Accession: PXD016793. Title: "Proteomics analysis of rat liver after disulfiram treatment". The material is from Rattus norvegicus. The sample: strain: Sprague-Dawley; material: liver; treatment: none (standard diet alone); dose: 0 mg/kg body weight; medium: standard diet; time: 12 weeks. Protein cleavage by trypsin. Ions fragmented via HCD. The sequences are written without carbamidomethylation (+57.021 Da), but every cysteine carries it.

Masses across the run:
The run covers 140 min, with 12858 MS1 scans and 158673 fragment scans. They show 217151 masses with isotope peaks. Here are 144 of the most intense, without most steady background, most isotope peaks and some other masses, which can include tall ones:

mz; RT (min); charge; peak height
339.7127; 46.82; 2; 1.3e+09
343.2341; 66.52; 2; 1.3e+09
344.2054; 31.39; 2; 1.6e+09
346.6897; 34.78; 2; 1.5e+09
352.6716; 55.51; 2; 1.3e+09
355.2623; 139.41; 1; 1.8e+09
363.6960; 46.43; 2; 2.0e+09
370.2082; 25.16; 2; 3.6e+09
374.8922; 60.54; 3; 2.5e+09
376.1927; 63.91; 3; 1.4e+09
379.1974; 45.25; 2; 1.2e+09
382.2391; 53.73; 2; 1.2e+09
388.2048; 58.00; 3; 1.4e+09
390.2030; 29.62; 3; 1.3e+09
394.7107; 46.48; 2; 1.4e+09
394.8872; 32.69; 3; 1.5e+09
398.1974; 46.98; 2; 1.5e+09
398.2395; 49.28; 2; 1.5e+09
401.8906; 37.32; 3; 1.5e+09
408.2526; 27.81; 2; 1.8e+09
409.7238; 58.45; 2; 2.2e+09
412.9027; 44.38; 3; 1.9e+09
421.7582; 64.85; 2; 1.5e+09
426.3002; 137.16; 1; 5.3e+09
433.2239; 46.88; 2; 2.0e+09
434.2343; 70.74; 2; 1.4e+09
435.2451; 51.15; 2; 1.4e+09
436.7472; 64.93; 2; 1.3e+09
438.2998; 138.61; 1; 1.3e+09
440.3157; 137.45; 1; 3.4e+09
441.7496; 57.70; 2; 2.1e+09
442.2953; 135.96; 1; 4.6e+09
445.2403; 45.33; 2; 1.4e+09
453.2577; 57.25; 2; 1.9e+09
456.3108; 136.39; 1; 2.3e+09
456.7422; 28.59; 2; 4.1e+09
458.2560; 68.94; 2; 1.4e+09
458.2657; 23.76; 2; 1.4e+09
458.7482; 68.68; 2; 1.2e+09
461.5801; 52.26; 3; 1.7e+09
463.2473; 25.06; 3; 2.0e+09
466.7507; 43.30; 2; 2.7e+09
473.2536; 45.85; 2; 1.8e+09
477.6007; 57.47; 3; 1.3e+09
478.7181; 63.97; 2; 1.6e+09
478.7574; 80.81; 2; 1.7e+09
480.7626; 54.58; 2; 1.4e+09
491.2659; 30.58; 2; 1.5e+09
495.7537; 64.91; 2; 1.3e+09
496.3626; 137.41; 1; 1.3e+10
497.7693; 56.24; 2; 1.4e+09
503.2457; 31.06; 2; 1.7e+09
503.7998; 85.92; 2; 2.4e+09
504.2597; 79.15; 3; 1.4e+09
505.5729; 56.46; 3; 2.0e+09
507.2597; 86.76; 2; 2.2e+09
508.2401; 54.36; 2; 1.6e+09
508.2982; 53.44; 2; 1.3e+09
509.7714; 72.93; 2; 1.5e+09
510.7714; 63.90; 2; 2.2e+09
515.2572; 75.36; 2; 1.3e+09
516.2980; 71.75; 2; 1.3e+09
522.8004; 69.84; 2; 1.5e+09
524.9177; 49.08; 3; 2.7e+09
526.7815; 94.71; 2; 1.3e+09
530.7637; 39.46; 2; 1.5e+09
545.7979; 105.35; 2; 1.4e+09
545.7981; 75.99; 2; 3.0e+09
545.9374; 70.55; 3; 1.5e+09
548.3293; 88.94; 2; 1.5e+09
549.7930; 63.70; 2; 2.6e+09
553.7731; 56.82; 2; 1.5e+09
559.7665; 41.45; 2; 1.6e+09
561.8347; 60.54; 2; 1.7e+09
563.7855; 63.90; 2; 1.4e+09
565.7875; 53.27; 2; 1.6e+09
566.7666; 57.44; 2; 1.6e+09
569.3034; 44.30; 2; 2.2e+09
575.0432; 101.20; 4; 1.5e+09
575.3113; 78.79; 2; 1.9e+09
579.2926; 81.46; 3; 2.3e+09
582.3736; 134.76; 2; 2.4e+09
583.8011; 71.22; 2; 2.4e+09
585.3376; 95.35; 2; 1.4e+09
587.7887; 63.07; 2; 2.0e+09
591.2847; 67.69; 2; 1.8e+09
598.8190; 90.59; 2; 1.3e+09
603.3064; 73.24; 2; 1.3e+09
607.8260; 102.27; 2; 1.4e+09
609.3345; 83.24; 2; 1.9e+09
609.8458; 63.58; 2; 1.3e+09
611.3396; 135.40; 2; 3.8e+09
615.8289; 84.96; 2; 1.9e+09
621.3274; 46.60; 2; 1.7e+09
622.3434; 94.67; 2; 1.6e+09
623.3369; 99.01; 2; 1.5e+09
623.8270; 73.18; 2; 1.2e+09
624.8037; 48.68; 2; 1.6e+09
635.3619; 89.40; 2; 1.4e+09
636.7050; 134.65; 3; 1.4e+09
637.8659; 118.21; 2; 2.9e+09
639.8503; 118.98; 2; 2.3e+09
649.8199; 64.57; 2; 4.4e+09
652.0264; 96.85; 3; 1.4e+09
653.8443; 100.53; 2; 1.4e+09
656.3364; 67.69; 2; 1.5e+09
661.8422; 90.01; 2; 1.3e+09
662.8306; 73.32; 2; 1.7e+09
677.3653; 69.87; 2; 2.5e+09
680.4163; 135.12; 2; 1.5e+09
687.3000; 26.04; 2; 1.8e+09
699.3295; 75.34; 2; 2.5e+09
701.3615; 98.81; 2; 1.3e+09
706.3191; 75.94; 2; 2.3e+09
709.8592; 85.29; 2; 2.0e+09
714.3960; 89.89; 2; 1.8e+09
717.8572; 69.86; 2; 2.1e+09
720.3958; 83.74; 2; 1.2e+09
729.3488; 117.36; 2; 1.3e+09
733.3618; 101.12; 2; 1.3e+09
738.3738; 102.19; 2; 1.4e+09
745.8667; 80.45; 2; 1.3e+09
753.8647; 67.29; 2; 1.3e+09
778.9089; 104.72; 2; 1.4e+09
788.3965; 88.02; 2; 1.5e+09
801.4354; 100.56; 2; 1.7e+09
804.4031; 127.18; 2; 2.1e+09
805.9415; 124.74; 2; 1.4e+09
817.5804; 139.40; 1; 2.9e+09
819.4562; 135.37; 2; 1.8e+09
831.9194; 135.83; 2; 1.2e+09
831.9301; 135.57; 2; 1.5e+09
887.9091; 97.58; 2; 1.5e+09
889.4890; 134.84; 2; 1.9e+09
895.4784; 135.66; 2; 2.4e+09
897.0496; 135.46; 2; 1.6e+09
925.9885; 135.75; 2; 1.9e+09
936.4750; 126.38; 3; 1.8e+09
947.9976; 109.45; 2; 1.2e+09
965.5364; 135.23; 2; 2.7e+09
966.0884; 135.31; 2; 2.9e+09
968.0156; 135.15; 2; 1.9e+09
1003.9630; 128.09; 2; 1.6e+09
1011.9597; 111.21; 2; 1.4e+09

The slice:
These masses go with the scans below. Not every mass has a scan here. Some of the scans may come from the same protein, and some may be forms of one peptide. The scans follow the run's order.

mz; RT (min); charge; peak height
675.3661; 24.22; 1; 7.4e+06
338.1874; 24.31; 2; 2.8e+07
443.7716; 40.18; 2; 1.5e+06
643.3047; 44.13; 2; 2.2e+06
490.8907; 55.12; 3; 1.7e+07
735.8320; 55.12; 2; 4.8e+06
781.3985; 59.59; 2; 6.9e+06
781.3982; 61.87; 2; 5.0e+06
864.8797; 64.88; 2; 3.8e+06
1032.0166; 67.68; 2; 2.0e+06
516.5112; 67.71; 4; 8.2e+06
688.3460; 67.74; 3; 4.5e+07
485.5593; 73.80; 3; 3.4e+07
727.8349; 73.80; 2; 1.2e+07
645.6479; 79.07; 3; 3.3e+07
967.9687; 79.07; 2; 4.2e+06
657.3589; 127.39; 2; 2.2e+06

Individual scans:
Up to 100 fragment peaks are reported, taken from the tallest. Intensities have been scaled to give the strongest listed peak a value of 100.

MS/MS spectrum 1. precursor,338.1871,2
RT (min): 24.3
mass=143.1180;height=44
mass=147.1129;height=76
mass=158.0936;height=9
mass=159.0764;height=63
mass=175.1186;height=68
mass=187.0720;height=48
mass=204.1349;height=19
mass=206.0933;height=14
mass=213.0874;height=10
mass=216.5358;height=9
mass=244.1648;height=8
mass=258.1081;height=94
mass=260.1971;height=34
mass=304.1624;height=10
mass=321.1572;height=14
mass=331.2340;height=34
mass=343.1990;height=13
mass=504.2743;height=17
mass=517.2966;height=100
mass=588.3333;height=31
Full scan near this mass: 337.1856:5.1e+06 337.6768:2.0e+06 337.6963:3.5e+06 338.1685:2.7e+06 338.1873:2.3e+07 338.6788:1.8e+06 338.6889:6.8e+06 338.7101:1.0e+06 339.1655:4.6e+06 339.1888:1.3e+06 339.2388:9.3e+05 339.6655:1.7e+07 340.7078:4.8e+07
Matched peaks:
147.1129  y1 +K
260.1971  y2 +L
331.2340  y3 +A
517.2966  y5 +GE
588.3333  y6 +A
159.0764  b2 +SA
187.0720  int(GE)
258.1081  int(AGE)
Candidates, best first:
* SAGEALK, high
Source protein: Ketohexokinase (Khk, Q02974)

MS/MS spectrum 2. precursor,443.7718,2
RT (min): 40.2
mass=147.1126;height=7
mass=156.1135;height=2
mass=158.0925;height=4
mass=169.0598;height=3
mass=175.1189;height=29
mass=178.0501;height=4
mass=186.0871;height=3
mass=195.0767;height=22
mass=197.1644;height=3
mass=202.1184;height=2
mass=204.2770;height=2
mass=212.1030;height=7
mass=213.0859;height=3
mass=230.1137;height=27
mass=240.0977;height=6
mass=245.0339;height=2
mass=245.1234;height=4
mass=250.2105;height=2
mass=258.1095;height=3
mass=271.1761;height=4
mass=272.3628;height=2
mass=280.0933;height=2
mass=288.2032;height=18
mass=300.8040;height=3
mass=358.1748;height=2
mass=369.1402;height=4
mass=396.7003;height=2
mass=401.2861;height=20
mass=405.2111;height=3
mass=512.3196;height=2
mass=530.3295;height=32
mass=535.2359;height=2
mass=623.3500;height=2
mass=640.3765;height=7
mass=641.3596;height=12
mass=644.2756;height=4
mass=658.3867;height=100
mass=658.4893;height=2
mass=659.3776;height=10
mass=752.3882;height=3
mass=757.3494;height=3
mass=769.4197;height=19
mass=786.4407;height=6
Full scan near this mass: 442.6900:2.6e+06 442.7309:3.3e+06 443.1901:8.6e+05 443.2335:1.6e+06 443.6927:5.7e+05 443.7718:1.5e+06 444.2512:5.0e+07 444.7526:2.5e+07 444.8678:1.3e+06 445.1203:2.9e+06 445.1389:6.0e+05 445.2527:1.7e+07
Matched peaks:
175.1189  y1 +R
288.2032  y2 +L
401.2861  y3 +L
530.3295  y4 +E
659.3776  y5 +E
158.0925  y1-NH3
271.1761  y2-NH3
512.3196  y4-H2O
641.3596  y5-H2O
Candidates, best first:
* VKEELLR, high
Source protein: Peptide-N(4)-(N-acetyl-beta-glucosaminyl)asparagine amidase (Ngly1, Q5XI55)

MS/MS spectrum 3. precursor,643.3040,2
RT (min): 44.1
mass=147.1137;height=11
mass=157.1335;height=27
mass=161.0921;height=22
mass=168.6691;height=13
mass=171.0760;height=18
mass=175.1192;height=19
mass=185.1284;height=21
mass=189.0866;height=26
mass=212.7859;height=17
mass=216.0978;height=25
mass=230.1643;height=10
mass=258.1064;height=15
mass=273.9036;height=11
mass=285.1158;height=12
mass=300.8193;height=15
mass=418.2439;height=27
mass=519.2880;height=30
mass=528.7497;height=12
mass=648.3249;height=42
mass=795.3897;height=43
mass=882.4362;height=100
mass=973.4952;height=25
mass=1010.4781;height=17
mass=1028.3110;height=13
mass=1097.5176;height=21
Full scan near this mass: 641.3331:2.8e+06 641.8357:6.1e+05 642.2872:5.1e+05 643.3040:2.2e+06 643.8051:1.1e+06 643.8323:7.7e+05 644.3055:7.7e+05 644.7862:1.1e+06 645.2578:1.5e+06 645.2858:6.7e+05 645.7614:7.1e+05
Matched peaks:
175.1192  y1 +R
418.2439  y4 +GSV
519.2880  y5 +T
648.3249  y6 +E
795.3897  y7 +F
882.4362  y8 +S
1010.4781  y9 +Q
1097.5176  y10 +S
189.0866  b2 +TS
171.0760  b2-H2O
258.1064  b3-H2O
161.0921  a2
216.0978  int(SQ)
Candidates, best first:
* TSSQSFETGSVR, high
Source protein: Peptide-N(4)-(N-acetyl-beta-glucosaminyl)asparagine amidase (Ngly1, Q5XI55)

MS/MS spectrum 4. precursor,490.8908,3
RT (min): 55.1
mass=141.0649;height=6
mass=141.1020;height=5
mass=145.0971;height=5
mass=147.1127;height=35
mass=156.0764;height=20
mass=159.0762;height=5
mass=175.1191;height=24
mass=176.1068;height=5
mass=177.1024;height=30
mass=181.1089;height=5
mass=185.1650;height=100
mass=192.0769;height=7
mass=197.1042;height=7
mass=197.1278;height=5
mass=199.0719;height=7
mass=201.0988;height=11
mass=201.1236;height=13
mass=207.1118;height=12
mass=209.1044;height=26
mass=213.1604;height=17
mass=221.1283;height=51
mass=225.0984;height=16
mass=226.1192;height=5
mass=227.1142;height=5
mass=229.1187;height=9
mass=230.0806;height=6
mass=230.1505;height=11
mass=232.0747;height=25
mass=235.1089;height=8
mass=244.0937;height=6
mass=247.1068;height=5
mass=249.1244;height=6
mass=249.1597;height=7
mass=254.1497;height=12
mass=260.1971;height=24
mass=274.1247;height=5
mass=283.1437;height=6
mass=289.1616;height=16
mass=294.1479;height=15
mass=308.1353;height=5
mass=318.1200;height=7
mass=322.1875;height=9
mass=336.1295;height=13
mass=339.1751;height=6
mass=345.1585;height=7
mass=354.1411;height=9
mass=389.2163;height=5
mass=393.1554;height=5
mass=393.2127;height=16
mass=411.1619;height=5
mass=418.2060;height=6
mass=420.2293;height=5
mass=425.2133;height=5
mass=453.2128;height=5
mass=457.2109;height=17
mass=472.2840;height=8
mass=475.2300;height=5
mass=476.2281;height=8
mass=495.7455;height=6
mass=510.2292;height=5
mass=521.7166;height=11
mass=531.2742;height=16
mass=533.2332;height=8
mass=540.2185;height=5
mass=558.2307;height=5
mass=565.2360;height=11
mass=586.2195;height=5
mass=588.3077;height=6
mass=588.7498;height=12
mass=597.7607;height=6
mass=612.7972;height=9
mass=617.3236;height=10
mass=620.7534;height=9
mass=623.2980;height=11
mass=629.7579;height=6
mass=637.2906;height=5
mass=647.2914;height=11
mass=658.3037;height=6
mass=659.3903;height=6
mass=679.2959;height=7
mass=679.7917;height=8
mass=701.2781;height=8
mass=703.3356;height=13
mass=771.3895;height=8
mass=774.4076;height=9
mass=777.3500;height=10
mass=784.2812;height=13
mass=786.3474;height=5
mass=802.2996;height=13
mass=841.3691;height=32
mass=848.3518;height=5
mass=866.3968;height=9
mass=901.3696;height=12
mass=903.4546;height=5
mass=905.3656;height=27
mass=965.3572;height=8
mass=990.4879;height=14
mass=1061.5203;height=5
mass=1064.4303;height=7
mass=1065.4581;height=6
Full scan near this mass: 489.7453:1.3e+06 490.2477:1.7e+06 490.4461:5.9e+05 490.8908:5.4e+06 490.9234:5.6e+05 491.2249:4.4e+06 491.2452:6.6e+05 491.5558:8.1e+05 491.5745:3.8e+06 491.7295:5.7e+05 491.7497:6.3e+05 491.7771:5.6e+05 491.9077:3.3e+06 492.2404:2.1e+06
Matched peaks:
147.1127  y1 +K
294.1479  y2 +M(ox)
457.2109  y3 +Y
701.2781  y5 +ED
848.3518  y6 +F
905.3656  y7 +G
521.7166  y8 2+ +H
565.2360  y9 2+ +S
629.7579  y10 2+ +E
679.2959  y11 2+ +V
213.1604  b2 +LV
230.1505  y2-CH4SO
393.2127  y3-CH4SO
841.3691  y7-CH4SO
1065.4581  y9-CH4SO
533.2332  y9-CH4SO 2+
597.7607  y10-CH4SO 2+
620.7534  y10-H2O 2+
647.2914  y11-CH4SO 2+
185.1650  a2
336.1295  int(ESH-H2O)
354.1411  int(ESH)
411.1619  int(ESHG)
679.7917  y11 2+ isotope
Candidates, best first:
* LVESHGFEDYM(ox)K, high
Source protein: Fatty acid-binding protein 5 (Fabp5, P55053)

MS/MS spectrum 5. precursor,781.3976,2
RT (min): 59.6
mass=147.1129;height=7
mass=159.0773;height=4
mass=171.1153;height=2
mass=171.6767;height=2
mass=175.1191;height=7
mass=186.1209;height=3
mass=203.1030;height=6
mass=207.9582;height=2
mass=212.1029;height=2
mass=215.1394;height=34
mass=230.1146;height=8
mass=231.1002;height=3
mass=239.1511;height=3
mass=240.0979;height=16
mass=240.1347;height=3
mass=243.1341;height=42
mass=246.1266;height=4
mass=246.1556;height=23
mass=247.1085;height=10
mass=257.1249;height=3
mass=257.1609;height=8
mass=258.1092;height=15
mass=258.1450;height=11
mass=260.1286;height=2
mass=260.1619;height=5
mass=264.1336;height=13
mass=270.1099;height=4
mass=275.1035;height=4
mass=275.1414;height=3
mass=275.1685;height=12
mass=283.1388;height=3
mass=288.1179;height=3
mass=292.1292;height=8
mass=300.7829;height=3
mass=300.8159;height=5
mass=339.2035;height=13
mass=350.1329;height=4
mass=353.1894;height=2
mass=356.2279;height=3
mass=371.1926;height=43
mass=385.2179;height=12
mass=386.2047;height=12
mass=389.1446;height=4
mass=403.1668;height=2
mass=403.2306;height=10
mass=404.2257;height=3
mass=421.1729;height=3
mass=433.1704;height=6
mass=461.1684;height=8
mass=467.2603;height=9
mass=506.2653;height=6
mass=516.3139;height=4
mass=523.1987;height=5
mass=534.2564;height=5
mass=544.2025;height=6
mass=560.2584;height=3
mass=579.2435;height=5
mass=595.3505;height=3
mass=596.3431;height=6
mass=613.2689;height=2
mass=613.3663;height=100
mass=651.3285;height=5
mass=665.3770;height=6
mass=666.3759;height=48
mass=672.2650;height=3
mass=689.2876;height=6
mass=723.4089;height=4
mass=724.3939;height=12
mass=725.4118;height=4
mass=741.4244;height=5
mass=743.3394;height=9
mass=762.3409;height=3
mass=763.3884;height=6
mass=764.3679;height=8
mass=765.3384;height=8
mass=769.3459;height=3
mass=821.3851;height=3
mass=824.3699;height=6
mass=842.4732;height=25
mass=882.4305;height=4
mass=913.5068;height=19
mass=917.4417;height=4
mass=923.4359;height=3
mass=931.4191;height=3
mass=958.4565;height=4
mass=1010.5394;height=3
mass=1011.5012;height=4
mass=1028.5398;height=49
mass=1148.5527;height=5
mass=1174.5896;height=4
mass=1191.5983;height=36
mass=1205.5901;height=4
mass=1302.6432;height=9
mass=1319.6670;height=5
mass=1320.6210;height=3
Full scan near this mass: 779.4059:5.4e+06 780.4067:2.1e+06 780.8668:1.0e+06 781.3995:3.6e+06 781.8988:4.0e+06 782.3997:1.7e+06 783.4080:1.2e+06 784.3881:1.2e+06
Matched peaks:
147.1129  y1 +K
275.1685  y2 +Q
403.2306  y3 +Q
516.3139  y4 +L
613.3663  y5 +P
741.4244  y6 +Q
842.4732  y7 +T
913.5068  y8 +A
1028.5398  y9 +N(deam)
1191.5983  y10 +Y
1319.6670  y11 +Q
243.1341  b2 +IE
371.1926  b3 +Q
534.2564  b4 +Y
257.1609  y2-H2O
258.1450  y2-NH3
385.2179  y3-H2O
386.2047  y3-NH3
596.3431  y5-NH3
724.3939  y6-NH3
1011.5012  y9-NH3
1302.6432  y11-NH3
651.3285  y11-H2O 2+
931.4191  b8-H2O
215.1394  a2
212.1029  int(TQ-H2O)
230.1146  int(TQ)
240.0979  int(EQ-H2O)
257.1249  int(QQ)
258.1092  int(EQ)
264.1336  int(QY-CO)
270.1099  int(N(deam)AT-H2O)
288.1179  int(N(deam)AT)
292.1292  int(QY)
339.2035  int(QPL)
350.1329  int(YN(deam)A)
421.1729  int(EQY)
467.2603  int(QPLQ)
Candidates, best first:
* IEQYN(deam)ATQPLQQK, high
Source protein: Ketohexokinase (Khk, Q02974)

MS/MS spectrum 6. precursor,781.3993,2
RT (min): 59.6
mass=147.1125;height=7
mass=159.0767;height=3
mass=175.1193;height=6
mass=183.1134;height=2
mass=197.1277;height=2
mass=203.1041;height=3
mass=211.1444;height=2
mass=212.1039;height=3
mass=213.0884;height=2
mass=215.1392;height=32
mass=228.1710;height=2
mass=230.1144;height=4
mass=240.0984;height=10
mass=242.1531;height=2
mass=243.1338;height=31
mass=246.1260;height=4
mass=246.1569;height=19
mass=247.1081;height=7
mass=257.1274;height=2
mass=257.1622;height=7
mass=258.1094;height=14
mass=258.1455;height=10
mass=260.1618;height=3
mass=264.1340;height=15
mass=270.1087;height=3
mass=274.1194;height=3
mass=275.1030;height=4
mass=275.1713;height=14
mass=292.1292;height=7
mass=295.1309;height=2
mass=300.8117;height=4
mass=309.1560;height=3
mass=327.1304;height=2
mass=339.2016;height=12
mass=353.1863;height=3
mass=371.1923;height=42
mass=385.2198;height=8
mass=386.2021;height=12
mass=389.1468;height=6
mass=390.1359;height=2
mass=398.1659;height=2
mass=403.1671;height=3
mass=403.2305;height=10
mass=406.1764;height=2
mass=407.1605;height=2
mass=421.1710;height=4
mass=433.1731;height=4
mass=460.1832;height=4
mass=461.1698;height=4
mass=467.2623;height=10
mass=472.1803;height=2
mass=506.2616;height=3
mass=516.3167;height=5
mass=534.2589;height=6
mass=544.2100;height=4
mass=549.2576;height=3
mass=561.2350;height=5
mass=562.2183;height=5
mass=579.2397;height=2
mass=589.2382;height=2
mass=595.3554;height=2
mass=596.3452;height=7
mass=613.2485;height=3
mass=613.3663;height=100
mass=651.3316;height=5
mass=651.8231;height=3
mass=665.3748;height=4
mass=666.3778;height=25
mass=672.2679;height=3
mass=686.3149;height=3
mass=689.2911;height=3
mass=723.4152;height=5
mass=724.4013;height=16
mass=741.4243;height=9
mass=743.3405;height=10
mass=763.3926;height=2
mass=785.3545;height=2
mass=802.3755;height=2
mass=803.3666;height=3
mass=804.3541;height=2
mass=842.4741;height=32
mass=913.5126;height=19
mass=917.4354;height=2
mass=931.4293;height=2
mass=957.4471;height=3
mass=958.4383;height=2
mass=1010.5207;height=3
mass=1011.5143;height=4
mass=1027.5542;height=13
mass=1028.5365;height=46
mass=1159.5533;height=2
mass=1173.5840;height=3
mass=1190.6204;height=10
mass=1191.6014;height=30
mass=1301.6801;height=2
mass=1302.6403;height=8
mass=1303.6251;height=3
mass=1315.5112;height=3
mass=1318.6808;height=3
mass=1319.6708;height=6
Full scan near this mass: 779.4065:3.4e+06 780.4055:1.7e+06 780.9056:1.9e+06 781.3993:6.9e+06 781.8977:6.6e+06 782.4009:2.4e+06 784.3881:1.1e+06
Same precursor as scan 5 and at about the same time. Shared peaks include that scan's y4, y5, y6, y7, y8, y9, y10 and y11.
Matched peaks:
147.1125  y1 +K
275.1713  y2 +Q
403.2305  y3 +Q
516.3167  y4 +L
613.3663  y5 +P
741.4243  y6 +Q
842.4741  y7 +T
913.5126  y8 +A
1028.5365  y9 +N(deam)
1191.6014  y10 +Y
1319.6708  y11 +Q
243.1338  b2 +IE
371.1923  b3 +Q
534.2589  b4 +Y
1159.5533  b10
257.1622  y2-H2O
258.1455  y2-NH3
385.2198  y3-H2O
386.2021  y3-NH3
596.3452  y5-NH3
724.4013  y6-NH3
1010.5207  y9-H2O
1011.5143  y9-NH3
506.2616  y9-NH3 2+
1173.5840  y10-H2O
1302.6403  y11-NH3
651.3316  y11-H2O 2+
651.8231  y11-NH3 2+
353.1863  b3-H2O
215.1392  a2
211.1444  int(PL)
212.1039  int(TQ-H2O)
230.1144  int(TQ)
240.0984  int(EQ-H2O)
258.1094  int(EQ)
264.1340  int(QY-CO)
292.1292  int(QY)
339.2016  int(QPL)
421.1710  int(EQY)
467.2623  int(QPLQ)
Candidates, best first:
* IEQYN(deam)ATQPLQQK, high
Source protein: Ketohexokinase (Khk, Q02974)

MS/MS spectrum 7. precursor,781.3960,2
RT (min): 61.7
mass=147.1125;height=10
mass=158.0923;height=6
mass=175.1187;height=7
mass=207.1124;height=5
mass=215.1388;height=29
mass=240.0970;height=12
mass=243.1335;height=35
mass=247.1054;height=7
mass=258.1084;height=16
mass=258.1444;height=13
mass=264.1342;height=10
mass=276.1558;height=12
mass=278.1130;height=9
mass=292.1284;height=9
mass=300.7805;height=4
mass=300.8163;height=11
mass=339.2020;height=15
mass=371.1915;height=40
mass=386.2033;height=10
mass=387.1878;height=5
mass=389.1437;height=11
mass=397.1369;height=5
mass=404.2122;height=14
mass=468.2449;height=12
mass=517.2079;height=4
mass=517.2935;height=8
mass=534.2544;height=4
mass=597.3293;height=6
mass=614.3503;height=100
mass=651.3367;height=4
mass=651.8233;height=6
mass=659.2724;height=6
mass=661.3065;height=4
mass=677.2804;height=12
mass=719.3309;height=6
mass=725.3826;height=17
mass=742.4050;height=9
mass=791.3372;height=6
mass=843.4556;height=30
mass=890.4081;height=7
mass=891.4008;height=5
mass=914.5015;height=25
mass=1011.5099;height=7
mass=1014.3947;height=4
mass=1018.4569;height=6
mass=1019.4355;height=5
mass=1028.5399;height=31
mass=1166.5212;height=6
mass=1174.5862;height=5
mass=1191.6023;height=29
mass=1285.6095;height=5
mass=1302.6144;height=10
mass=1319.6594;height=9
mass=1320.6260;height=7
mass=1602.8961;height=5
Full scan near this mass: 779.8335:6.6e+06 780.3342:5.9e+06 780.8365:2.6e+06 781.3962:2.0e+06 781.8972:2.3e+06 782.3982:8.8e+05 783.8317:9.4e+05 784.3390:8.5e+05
Same precursor as scan 5, but 2 min later. A modification may sit on another residue here, which would move the fragments between the two sites. The peaks in common include scan 5's b2, b3, b4, y1, y9, y10 and y11.
Matched peaks:
147.1125  y1 +K
276.1558  y2 +Q(deam)
404.2122  y3 +Q
517.2935  y4 +L
614.3503  y5 +P
742.4050  y6 +Q
843.4556  y7 +T
914.5015  y8 +A
1028.5399  y9 +N
1191.6023  y10 +Y
1319.6594  y11 +Q
243.1335  b2 +IE
371.1915  b3 +Q
534.2544  b4 +Y
719.3309  b6 +NA
258.1444  y2-H2O
386.2033  y3-H2O
387.1878  y3-NH3
597.3293  y5-NH3
725.3826  y6-NH3
1011.5099  y9-NH3
1174.5862  y10-NH3
1302.6144  y11-NH3
651.3367  y11-H2O 2+
651.8233  y11-NH3 2+
215.1388  a2
240.0970  int(EQ-H2O)
258.1084  int(EQ)
264.1342  int(QY-CO)
278.1130  int(YN)
292.1284  int(QY)
339.2020  int(QPL)
468.2449  int(PLQQ(deam))
Candidates, best first:
* IEQYNATQPLQQ(deam)K, high
Source protein: Ketohexokinase (Khk, Q02974)

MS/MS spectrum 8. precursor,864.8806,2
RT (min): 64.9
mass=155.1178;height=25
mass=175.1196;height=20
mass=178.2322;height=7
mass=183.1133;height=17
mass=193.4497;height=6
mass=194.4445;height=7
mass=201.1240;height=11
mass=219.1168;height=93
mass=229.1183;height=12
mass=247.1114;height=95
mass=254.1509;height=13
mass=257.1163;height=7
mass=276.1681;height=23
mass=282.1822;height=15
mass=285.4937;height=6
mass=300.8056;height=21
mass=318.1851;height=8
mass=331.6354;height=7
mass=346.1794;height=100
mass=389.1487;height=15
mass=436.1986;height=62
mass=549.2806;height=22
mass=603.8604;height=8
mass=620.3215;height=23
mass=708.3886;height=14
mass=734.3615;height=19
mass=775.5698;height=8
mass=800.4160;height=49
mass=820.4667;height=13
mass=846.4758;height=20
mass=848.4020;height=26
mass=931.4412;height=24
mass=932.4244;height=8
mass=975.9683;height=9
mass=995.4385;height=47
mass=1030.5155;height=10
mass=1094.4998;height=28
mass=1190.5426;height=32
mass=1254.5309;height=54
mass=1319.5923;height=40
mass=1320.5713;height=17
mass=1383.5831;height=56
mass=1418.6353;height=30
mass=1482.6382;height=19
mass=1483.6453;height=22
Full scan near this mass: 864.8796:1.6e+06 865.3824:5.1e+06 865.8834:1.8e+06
Matched peaks:
175.1196  y1 +R
276.1681  y2 +T
436.1986  y3 +C
549.2806  y4 +I
620.3215  y5 +A
734.3615  y6 +N
848.4020  y7 +N
995.4385  y8 +M(ox)
1094.4998  y9 +V
1254.5309  y10 +C
1383.5831  y11 +E
1482.6382  y12 +V
247.1114  b2 +M(ox)V
346.1794  b3 +V
931.4412  y8-CH4SO
1030.5155  y9-CH4SO
1190.5426  y10-CH4SO
183.1133  b2-CH4SO
282.1822  b3-CH4SO
219.1168  a2
318.1851  a3
201.1240  int(VE-CO)
229.1183  int(VE)
389.1487  int(VEC)
1483.6453  y12 isotope
Candidates, best first:
* M(ox)VVECVM(ox)NNAICTR, high
Source protein: Fatty acid-binding protein 5 (Fabp5, P55053)

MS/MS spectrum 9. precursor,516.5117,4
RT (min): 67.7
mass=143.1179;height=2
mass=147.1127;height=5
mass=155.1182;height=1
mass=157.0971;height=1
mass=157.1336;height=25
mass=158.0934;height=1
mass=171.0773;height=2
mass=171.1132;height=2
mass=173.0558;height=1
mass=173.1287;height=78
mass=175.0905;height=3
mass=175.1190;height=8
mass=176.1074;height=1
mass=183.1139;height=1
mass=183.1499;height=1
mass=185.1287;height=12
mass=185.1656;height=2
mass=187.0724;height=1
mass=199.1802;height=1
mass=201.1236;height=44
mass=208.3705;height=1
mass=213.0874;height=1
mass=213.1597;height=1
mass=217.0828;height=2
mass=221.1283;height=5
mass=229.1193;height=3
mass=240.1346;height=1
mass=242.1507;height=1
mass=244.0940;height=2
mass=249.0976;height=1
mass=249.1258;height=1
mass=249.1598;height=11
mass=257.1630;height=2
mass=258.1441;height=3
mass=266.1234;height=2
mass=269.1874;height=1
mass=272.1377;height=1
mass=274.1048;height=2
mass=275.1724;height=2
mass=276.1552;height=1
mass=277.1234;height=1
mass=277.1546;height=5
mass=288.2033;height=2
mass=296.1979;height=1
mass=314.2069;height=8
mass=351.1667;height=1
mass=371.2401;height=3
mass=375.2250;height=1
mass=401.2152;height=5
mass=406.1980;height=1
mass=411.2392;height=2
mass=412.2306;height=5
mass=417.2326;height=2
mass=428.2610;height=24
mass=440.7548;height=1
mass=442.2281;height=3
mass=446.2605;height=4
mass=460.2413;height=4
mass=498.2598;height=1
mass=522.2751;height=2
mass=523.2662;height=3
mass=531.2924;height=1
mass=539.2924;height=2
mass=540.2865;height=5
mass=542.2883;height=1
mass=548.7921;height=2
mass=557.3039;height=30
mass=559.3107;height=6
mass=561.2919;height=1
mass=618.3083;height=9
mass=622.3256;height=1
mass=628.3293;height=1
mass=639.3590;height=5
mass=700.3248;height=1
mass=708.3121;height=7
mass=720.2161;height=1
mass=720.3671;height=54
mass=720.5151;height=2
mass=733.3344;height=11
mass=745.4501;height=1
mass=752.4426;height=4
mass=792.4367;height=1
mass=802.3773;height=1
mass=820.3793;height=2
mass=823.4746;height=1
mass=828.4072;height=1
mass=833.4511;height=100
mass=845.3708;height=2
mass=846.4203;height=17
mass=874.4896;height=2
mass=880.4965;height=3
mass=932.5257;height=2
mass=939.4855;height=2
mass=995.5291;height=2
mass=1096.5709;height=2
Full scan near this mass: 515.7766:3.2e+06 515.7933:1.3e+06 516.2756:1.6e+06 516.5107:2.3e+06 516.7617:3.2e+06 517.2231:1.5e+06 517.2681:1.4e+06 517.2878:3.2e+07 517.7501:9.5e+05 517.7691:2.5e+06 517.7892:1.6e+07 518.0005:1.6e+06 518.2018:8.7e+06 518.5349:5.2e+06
Matched peaks:
147.1127  y1 +K
275.1724  y2 +Q
412.2306  y3 +H
540.2865  y4 +Q
639.3590  y5 +V
752.4426  y6 +L
823.4746  y7 +A
880.4965  y8 +G
440.7548  y8 2+
995.5291  y9 +D
1096.5709  y10 +T
548.7921  y10 2+
622.3256  y11 2+ +F
460.2413  b4
559.3107  b5 +V
820.3793  b7 +CT
257.1630  y2-H2O
258.1441  y2-NH3
522.2751  y4-H2O
523.2662  y4-NH3
442.2281  b4-H2O
542.2883  b5-NH3
351.1667  b6-H2O 2+
802.3773  b7-H2O
Candidates, best first:
* KTETVCTFTDGALVQHQK, fairly high
Source protein: Fatty acid-binding protein 5 (Fabp5, P55053)
Likely co-fragmented peptide: TVLYEGPVR [z=2] - y1 175.1190, b2 201.1236, b3 314.2069, y3 371.2401, y4 428.2610, y5 557.3039, y6 720.3671, y7 833.4511, y8 932.5257

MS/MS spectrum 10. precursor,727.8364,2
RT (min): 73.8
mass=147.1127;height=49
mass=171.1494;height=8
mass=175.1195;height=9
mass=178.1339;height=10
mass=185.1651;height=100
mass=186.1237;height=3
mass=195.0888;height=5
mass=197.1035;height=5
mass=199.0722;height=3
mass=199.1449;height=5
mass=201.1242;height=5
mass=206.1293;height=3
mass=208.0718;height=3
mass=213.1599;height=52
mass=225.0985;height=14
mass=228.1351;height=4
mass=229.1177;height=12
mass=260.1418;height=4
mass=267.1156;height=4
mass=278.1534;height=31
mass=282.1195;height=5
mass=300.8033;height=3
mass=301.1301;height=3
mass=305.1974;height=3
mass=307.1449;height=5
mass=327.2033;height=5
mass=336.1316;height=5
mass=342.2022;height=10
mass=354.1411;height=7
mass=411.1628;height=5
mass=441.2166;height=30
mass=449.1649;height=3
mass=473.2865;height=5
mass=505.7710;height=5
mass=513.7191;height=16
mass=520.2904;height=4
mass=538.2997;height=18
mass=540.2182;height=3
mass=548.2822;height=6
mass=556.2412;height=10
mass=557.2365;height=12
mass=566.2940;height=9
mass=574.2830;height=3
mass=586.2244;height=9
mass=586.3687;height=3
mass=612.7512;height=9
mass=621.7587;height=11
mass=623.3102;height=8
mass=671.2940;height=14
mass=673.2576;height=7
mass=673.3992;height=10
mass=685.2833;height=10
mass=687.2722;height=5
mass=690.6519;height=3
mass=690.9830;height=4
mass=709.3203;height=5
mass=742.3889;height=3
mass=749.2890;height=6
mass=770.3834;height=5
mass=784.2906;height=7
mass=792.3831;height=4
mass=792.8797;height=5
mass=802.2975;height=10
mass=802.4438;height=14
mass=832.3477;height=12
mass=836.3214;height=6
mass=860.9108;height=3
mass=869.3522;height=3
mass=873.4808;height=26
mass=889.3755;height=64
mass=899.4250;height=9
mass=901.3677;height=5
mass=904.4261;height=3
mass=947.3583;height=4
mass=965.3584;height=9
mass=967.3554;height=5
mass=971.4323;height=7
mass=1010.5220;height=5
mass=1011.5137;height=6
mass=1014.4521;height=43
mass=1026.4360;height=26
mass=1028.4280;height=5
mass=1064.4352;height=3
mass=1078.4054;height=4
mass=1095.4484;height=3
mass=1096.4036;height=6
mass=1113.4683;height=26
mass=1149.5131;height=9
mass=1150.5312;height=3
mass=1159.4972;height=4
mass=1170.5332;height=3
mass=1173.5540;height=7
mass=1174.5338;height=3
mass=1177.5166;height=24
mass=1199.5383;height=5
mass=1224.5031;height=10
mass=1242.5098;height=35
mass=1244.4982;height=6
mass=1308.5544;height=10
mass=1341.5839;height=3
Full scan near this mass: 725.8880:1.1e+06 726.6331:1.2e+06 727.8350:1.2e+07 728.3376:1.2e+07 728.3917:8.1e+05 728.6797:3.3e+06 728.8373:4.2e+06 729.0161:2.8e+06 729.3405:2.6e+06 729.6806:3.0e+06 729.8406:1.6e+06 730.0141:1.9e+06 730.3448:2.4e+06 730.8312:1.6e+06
Relative to scan 4, this peptide measures about 15.99 Da lighter. Recurring here: that scan's b2 and y1. Shifted by that mass: that scan's y2 to 278.1534, y3 to 441.2166, y5 to 685.2833, y6 to 832.3477, y7 to 889.3755.
Matched peaks:
147.1127  y1 +K
278.1534  y2 +M
441.2166  y3 +Y
556.2412  y4 +D
685.2833  y5 +E
832.3477  y6 +F
889.3755  y7 +G
1026.4360  y8 +H
513.7191  y8 2+
1113.4683  y9 +S
557.2365  y9 2+
1242.5098  y10 +E
621.7587  y10 2+
1341.5839  y11 +V
671.2940  y11 2+
213.1599  b2 +LV
342.2022  b3 +E
566.2940  b5 +SH
623.3102  b6 +G
770.3834  b7 +F
899.4250  b8 +E
1014.4521  b9 +D
1177.5166  b10 +Y
1308.5544  b11 +M
260.1418  y2-H2O
1095.4484  y9-H2O
1224.5031  y10-H2O
612.7512  y10-H2O 2+
548.2822  b5-H2O
1159.4972  b10-H2O
185.1651  a2
538.2997  a5
742.3889  a7
1149.5131  a10
195.0888  int(HG)
197.1035  int(SH-CO)
201.1242  int(VE-CO)
225.0985  int(SH)
229.1177  int(VE)
282.1195  int(SHG)
336.1316  int(ESH-H2O)
354.1411  int(ESH)
411.1628  int(ESHG)
449.1649  int(GFED)
Candidates, best first:
* LVESHGFEDYMK, high
Source protein: Fatty acid-binding protein 5 (Fabp5, P55053)

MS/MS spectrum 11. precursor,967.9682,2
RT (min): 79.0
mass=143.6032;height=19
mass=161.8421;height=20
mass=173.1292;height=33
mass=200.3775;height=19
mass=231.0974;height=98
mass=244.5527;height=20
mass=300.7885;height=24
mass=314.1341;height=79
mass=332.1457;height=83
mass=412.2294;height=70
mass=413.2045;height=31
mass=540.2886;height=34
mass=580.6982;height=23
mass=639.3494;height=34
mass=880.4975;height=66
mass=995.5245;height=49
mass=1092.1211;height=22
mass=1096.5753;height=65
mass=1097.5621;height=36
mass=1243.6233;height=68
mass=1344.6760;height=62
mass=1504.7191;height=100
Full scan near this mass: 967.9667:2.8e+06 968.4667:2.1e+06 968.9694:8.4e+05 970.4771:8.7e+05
Relative to scan 9, this peptide measures about 128.10 Da lighter. Recurring here: that scan's y3, y4, y5, y8, y9 and y10. Moved by the same mass: that scan's b4 to 332.1457 (b3 here).
Matched peaks:
412.2294  y3 +HQK
540.2886  y4 +Q
639.3494  y5 +V
880.4975  y8 +GAL
995.5245  y9 +D
1096.5753  y10 +T
1344.6760  y12 +TF
1504.7191  y13 +C
231.0974  b2 +TE
332.1457  b3 +T
314.1341  b3-H2O
413.2045  b4-H2O
Candidates, best first:
* TETVCTFTDGALVQHQK, high
Source protein: Fatty acid-binding protein 5 (Fabp5, P55053)

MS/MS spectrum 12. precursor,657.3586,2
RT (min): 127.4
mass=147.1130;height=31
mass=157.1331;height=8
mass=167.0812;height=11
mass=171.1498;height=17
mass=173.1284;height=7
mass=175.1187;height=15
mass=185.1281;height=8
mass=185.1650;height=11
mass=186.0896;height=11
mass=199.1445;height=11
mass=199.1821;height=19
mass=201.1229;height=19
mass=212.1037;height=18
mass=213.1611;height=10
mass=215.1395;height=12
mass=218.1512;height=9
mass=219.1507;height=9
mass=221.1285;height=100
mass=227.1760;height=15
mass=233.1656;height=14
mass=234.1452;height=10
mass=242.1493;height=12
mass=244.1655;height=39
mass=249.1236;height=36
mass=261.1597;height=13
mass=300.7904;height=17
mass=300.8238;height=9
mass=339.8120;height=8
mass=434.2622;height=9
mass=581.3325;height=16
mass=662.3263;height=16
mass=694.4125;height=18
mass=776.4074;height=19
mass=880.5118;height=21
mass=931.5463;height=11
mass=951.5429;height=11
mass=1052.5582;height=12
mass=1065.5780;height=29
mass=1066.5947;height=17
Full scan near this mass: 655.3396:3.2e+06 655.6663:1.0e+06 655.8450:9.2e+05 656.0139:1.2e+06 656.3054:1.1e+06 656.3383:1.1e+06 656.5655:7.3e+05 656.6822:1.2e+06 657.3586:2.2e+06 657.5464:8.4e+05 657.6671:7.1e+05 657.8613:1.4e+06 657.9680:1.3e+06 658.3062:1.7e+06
Matched peaks:
147.1130  y1 +K
234.1452  y2 +S
434.2622  y4 +SL
581.3325  y5 +F
694.4125  y6 +I
880.5118  y8 +SV
951.5429  y9 +A
249.1236  b2 +TF
221.1285  a2
173.1284  int(SL-CO)
185.1650  int(VI-CO)
186.0896  int(NA)
201.1229  int(SL)
213.1611  int(VI)
233.1656  int(IF-CO)
261.1597  int(IF)
Candidates, best first:
* TFNASVIFSLSK, high
Source protein: Ketohexokinase (Khk, Q02974)

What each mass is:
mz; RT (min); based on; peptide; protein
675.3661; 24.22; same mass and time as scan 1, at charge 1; SAGEALK; Khk
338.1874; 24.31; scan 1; SAGEALK; Khk
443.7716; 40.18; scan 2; VKEELLR; Ngly1
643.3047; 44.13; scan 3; TSSQSFETGSVR; Ngly1
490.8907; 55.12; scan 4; LVESHGFEDYM(ox)K; Fabp5
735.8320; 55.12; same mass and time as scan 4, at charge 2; LVESHGFEDYM(ox)K; Fabp5
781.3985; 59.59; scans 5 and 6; IEQYN(deam)ATQPLQQK; Khk
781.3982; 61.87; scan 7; IEQYNATQPLQQ(deam)K; Khk
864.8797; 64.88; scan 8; M(ox)VVECVM(ox)NNAICTR; Fabp5
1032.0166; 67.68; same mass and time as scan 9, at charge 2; KTETVCTFTDGALVQHQK; Fabp5
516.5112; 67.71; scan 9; KTETVCTFTDGALVQHQK; Fabp5
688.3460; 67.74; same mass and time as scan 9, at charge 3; KTETVCTFTDGALVQHQK; Fabp5
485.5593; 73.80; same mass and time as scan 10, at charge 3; LVESHGFEDYMK; Fabp5
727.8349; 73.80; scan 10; LVESHGFEDYMK; Fabp5
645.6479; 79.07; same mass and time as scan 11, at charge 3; TETVCTFTDGALVQHQK; Fabp5
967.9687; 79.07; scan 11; TETVCTFTDGALVQHQK; Fabp5
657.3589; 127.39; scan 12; TFNASVIFSLSK; Khk

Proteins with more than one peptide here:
- Scans 1, 5, 6, 7 and 12: 3 peptides of Ketohexokinase (Khk, Q02974). These scans cover residues 153-165, 203-209 and 259-270 of its 298 residues.
- Scans 2 and 3: 2 peptides of Peptide-N(4)-(N-acetyl-beta-glucosaminyl)asparagine amidase (Ngly1, Q5XI55). These scans cover residues 402-408 and 568-579 of its 651 residues.
- Scans 4, 8, 9, 10 and 11: 4 peptides of Fatty acid-binding protein 5 (Fabp5, P55053). These scans cover residues 13-24, 82-99 and 116-129 of its 135 residues.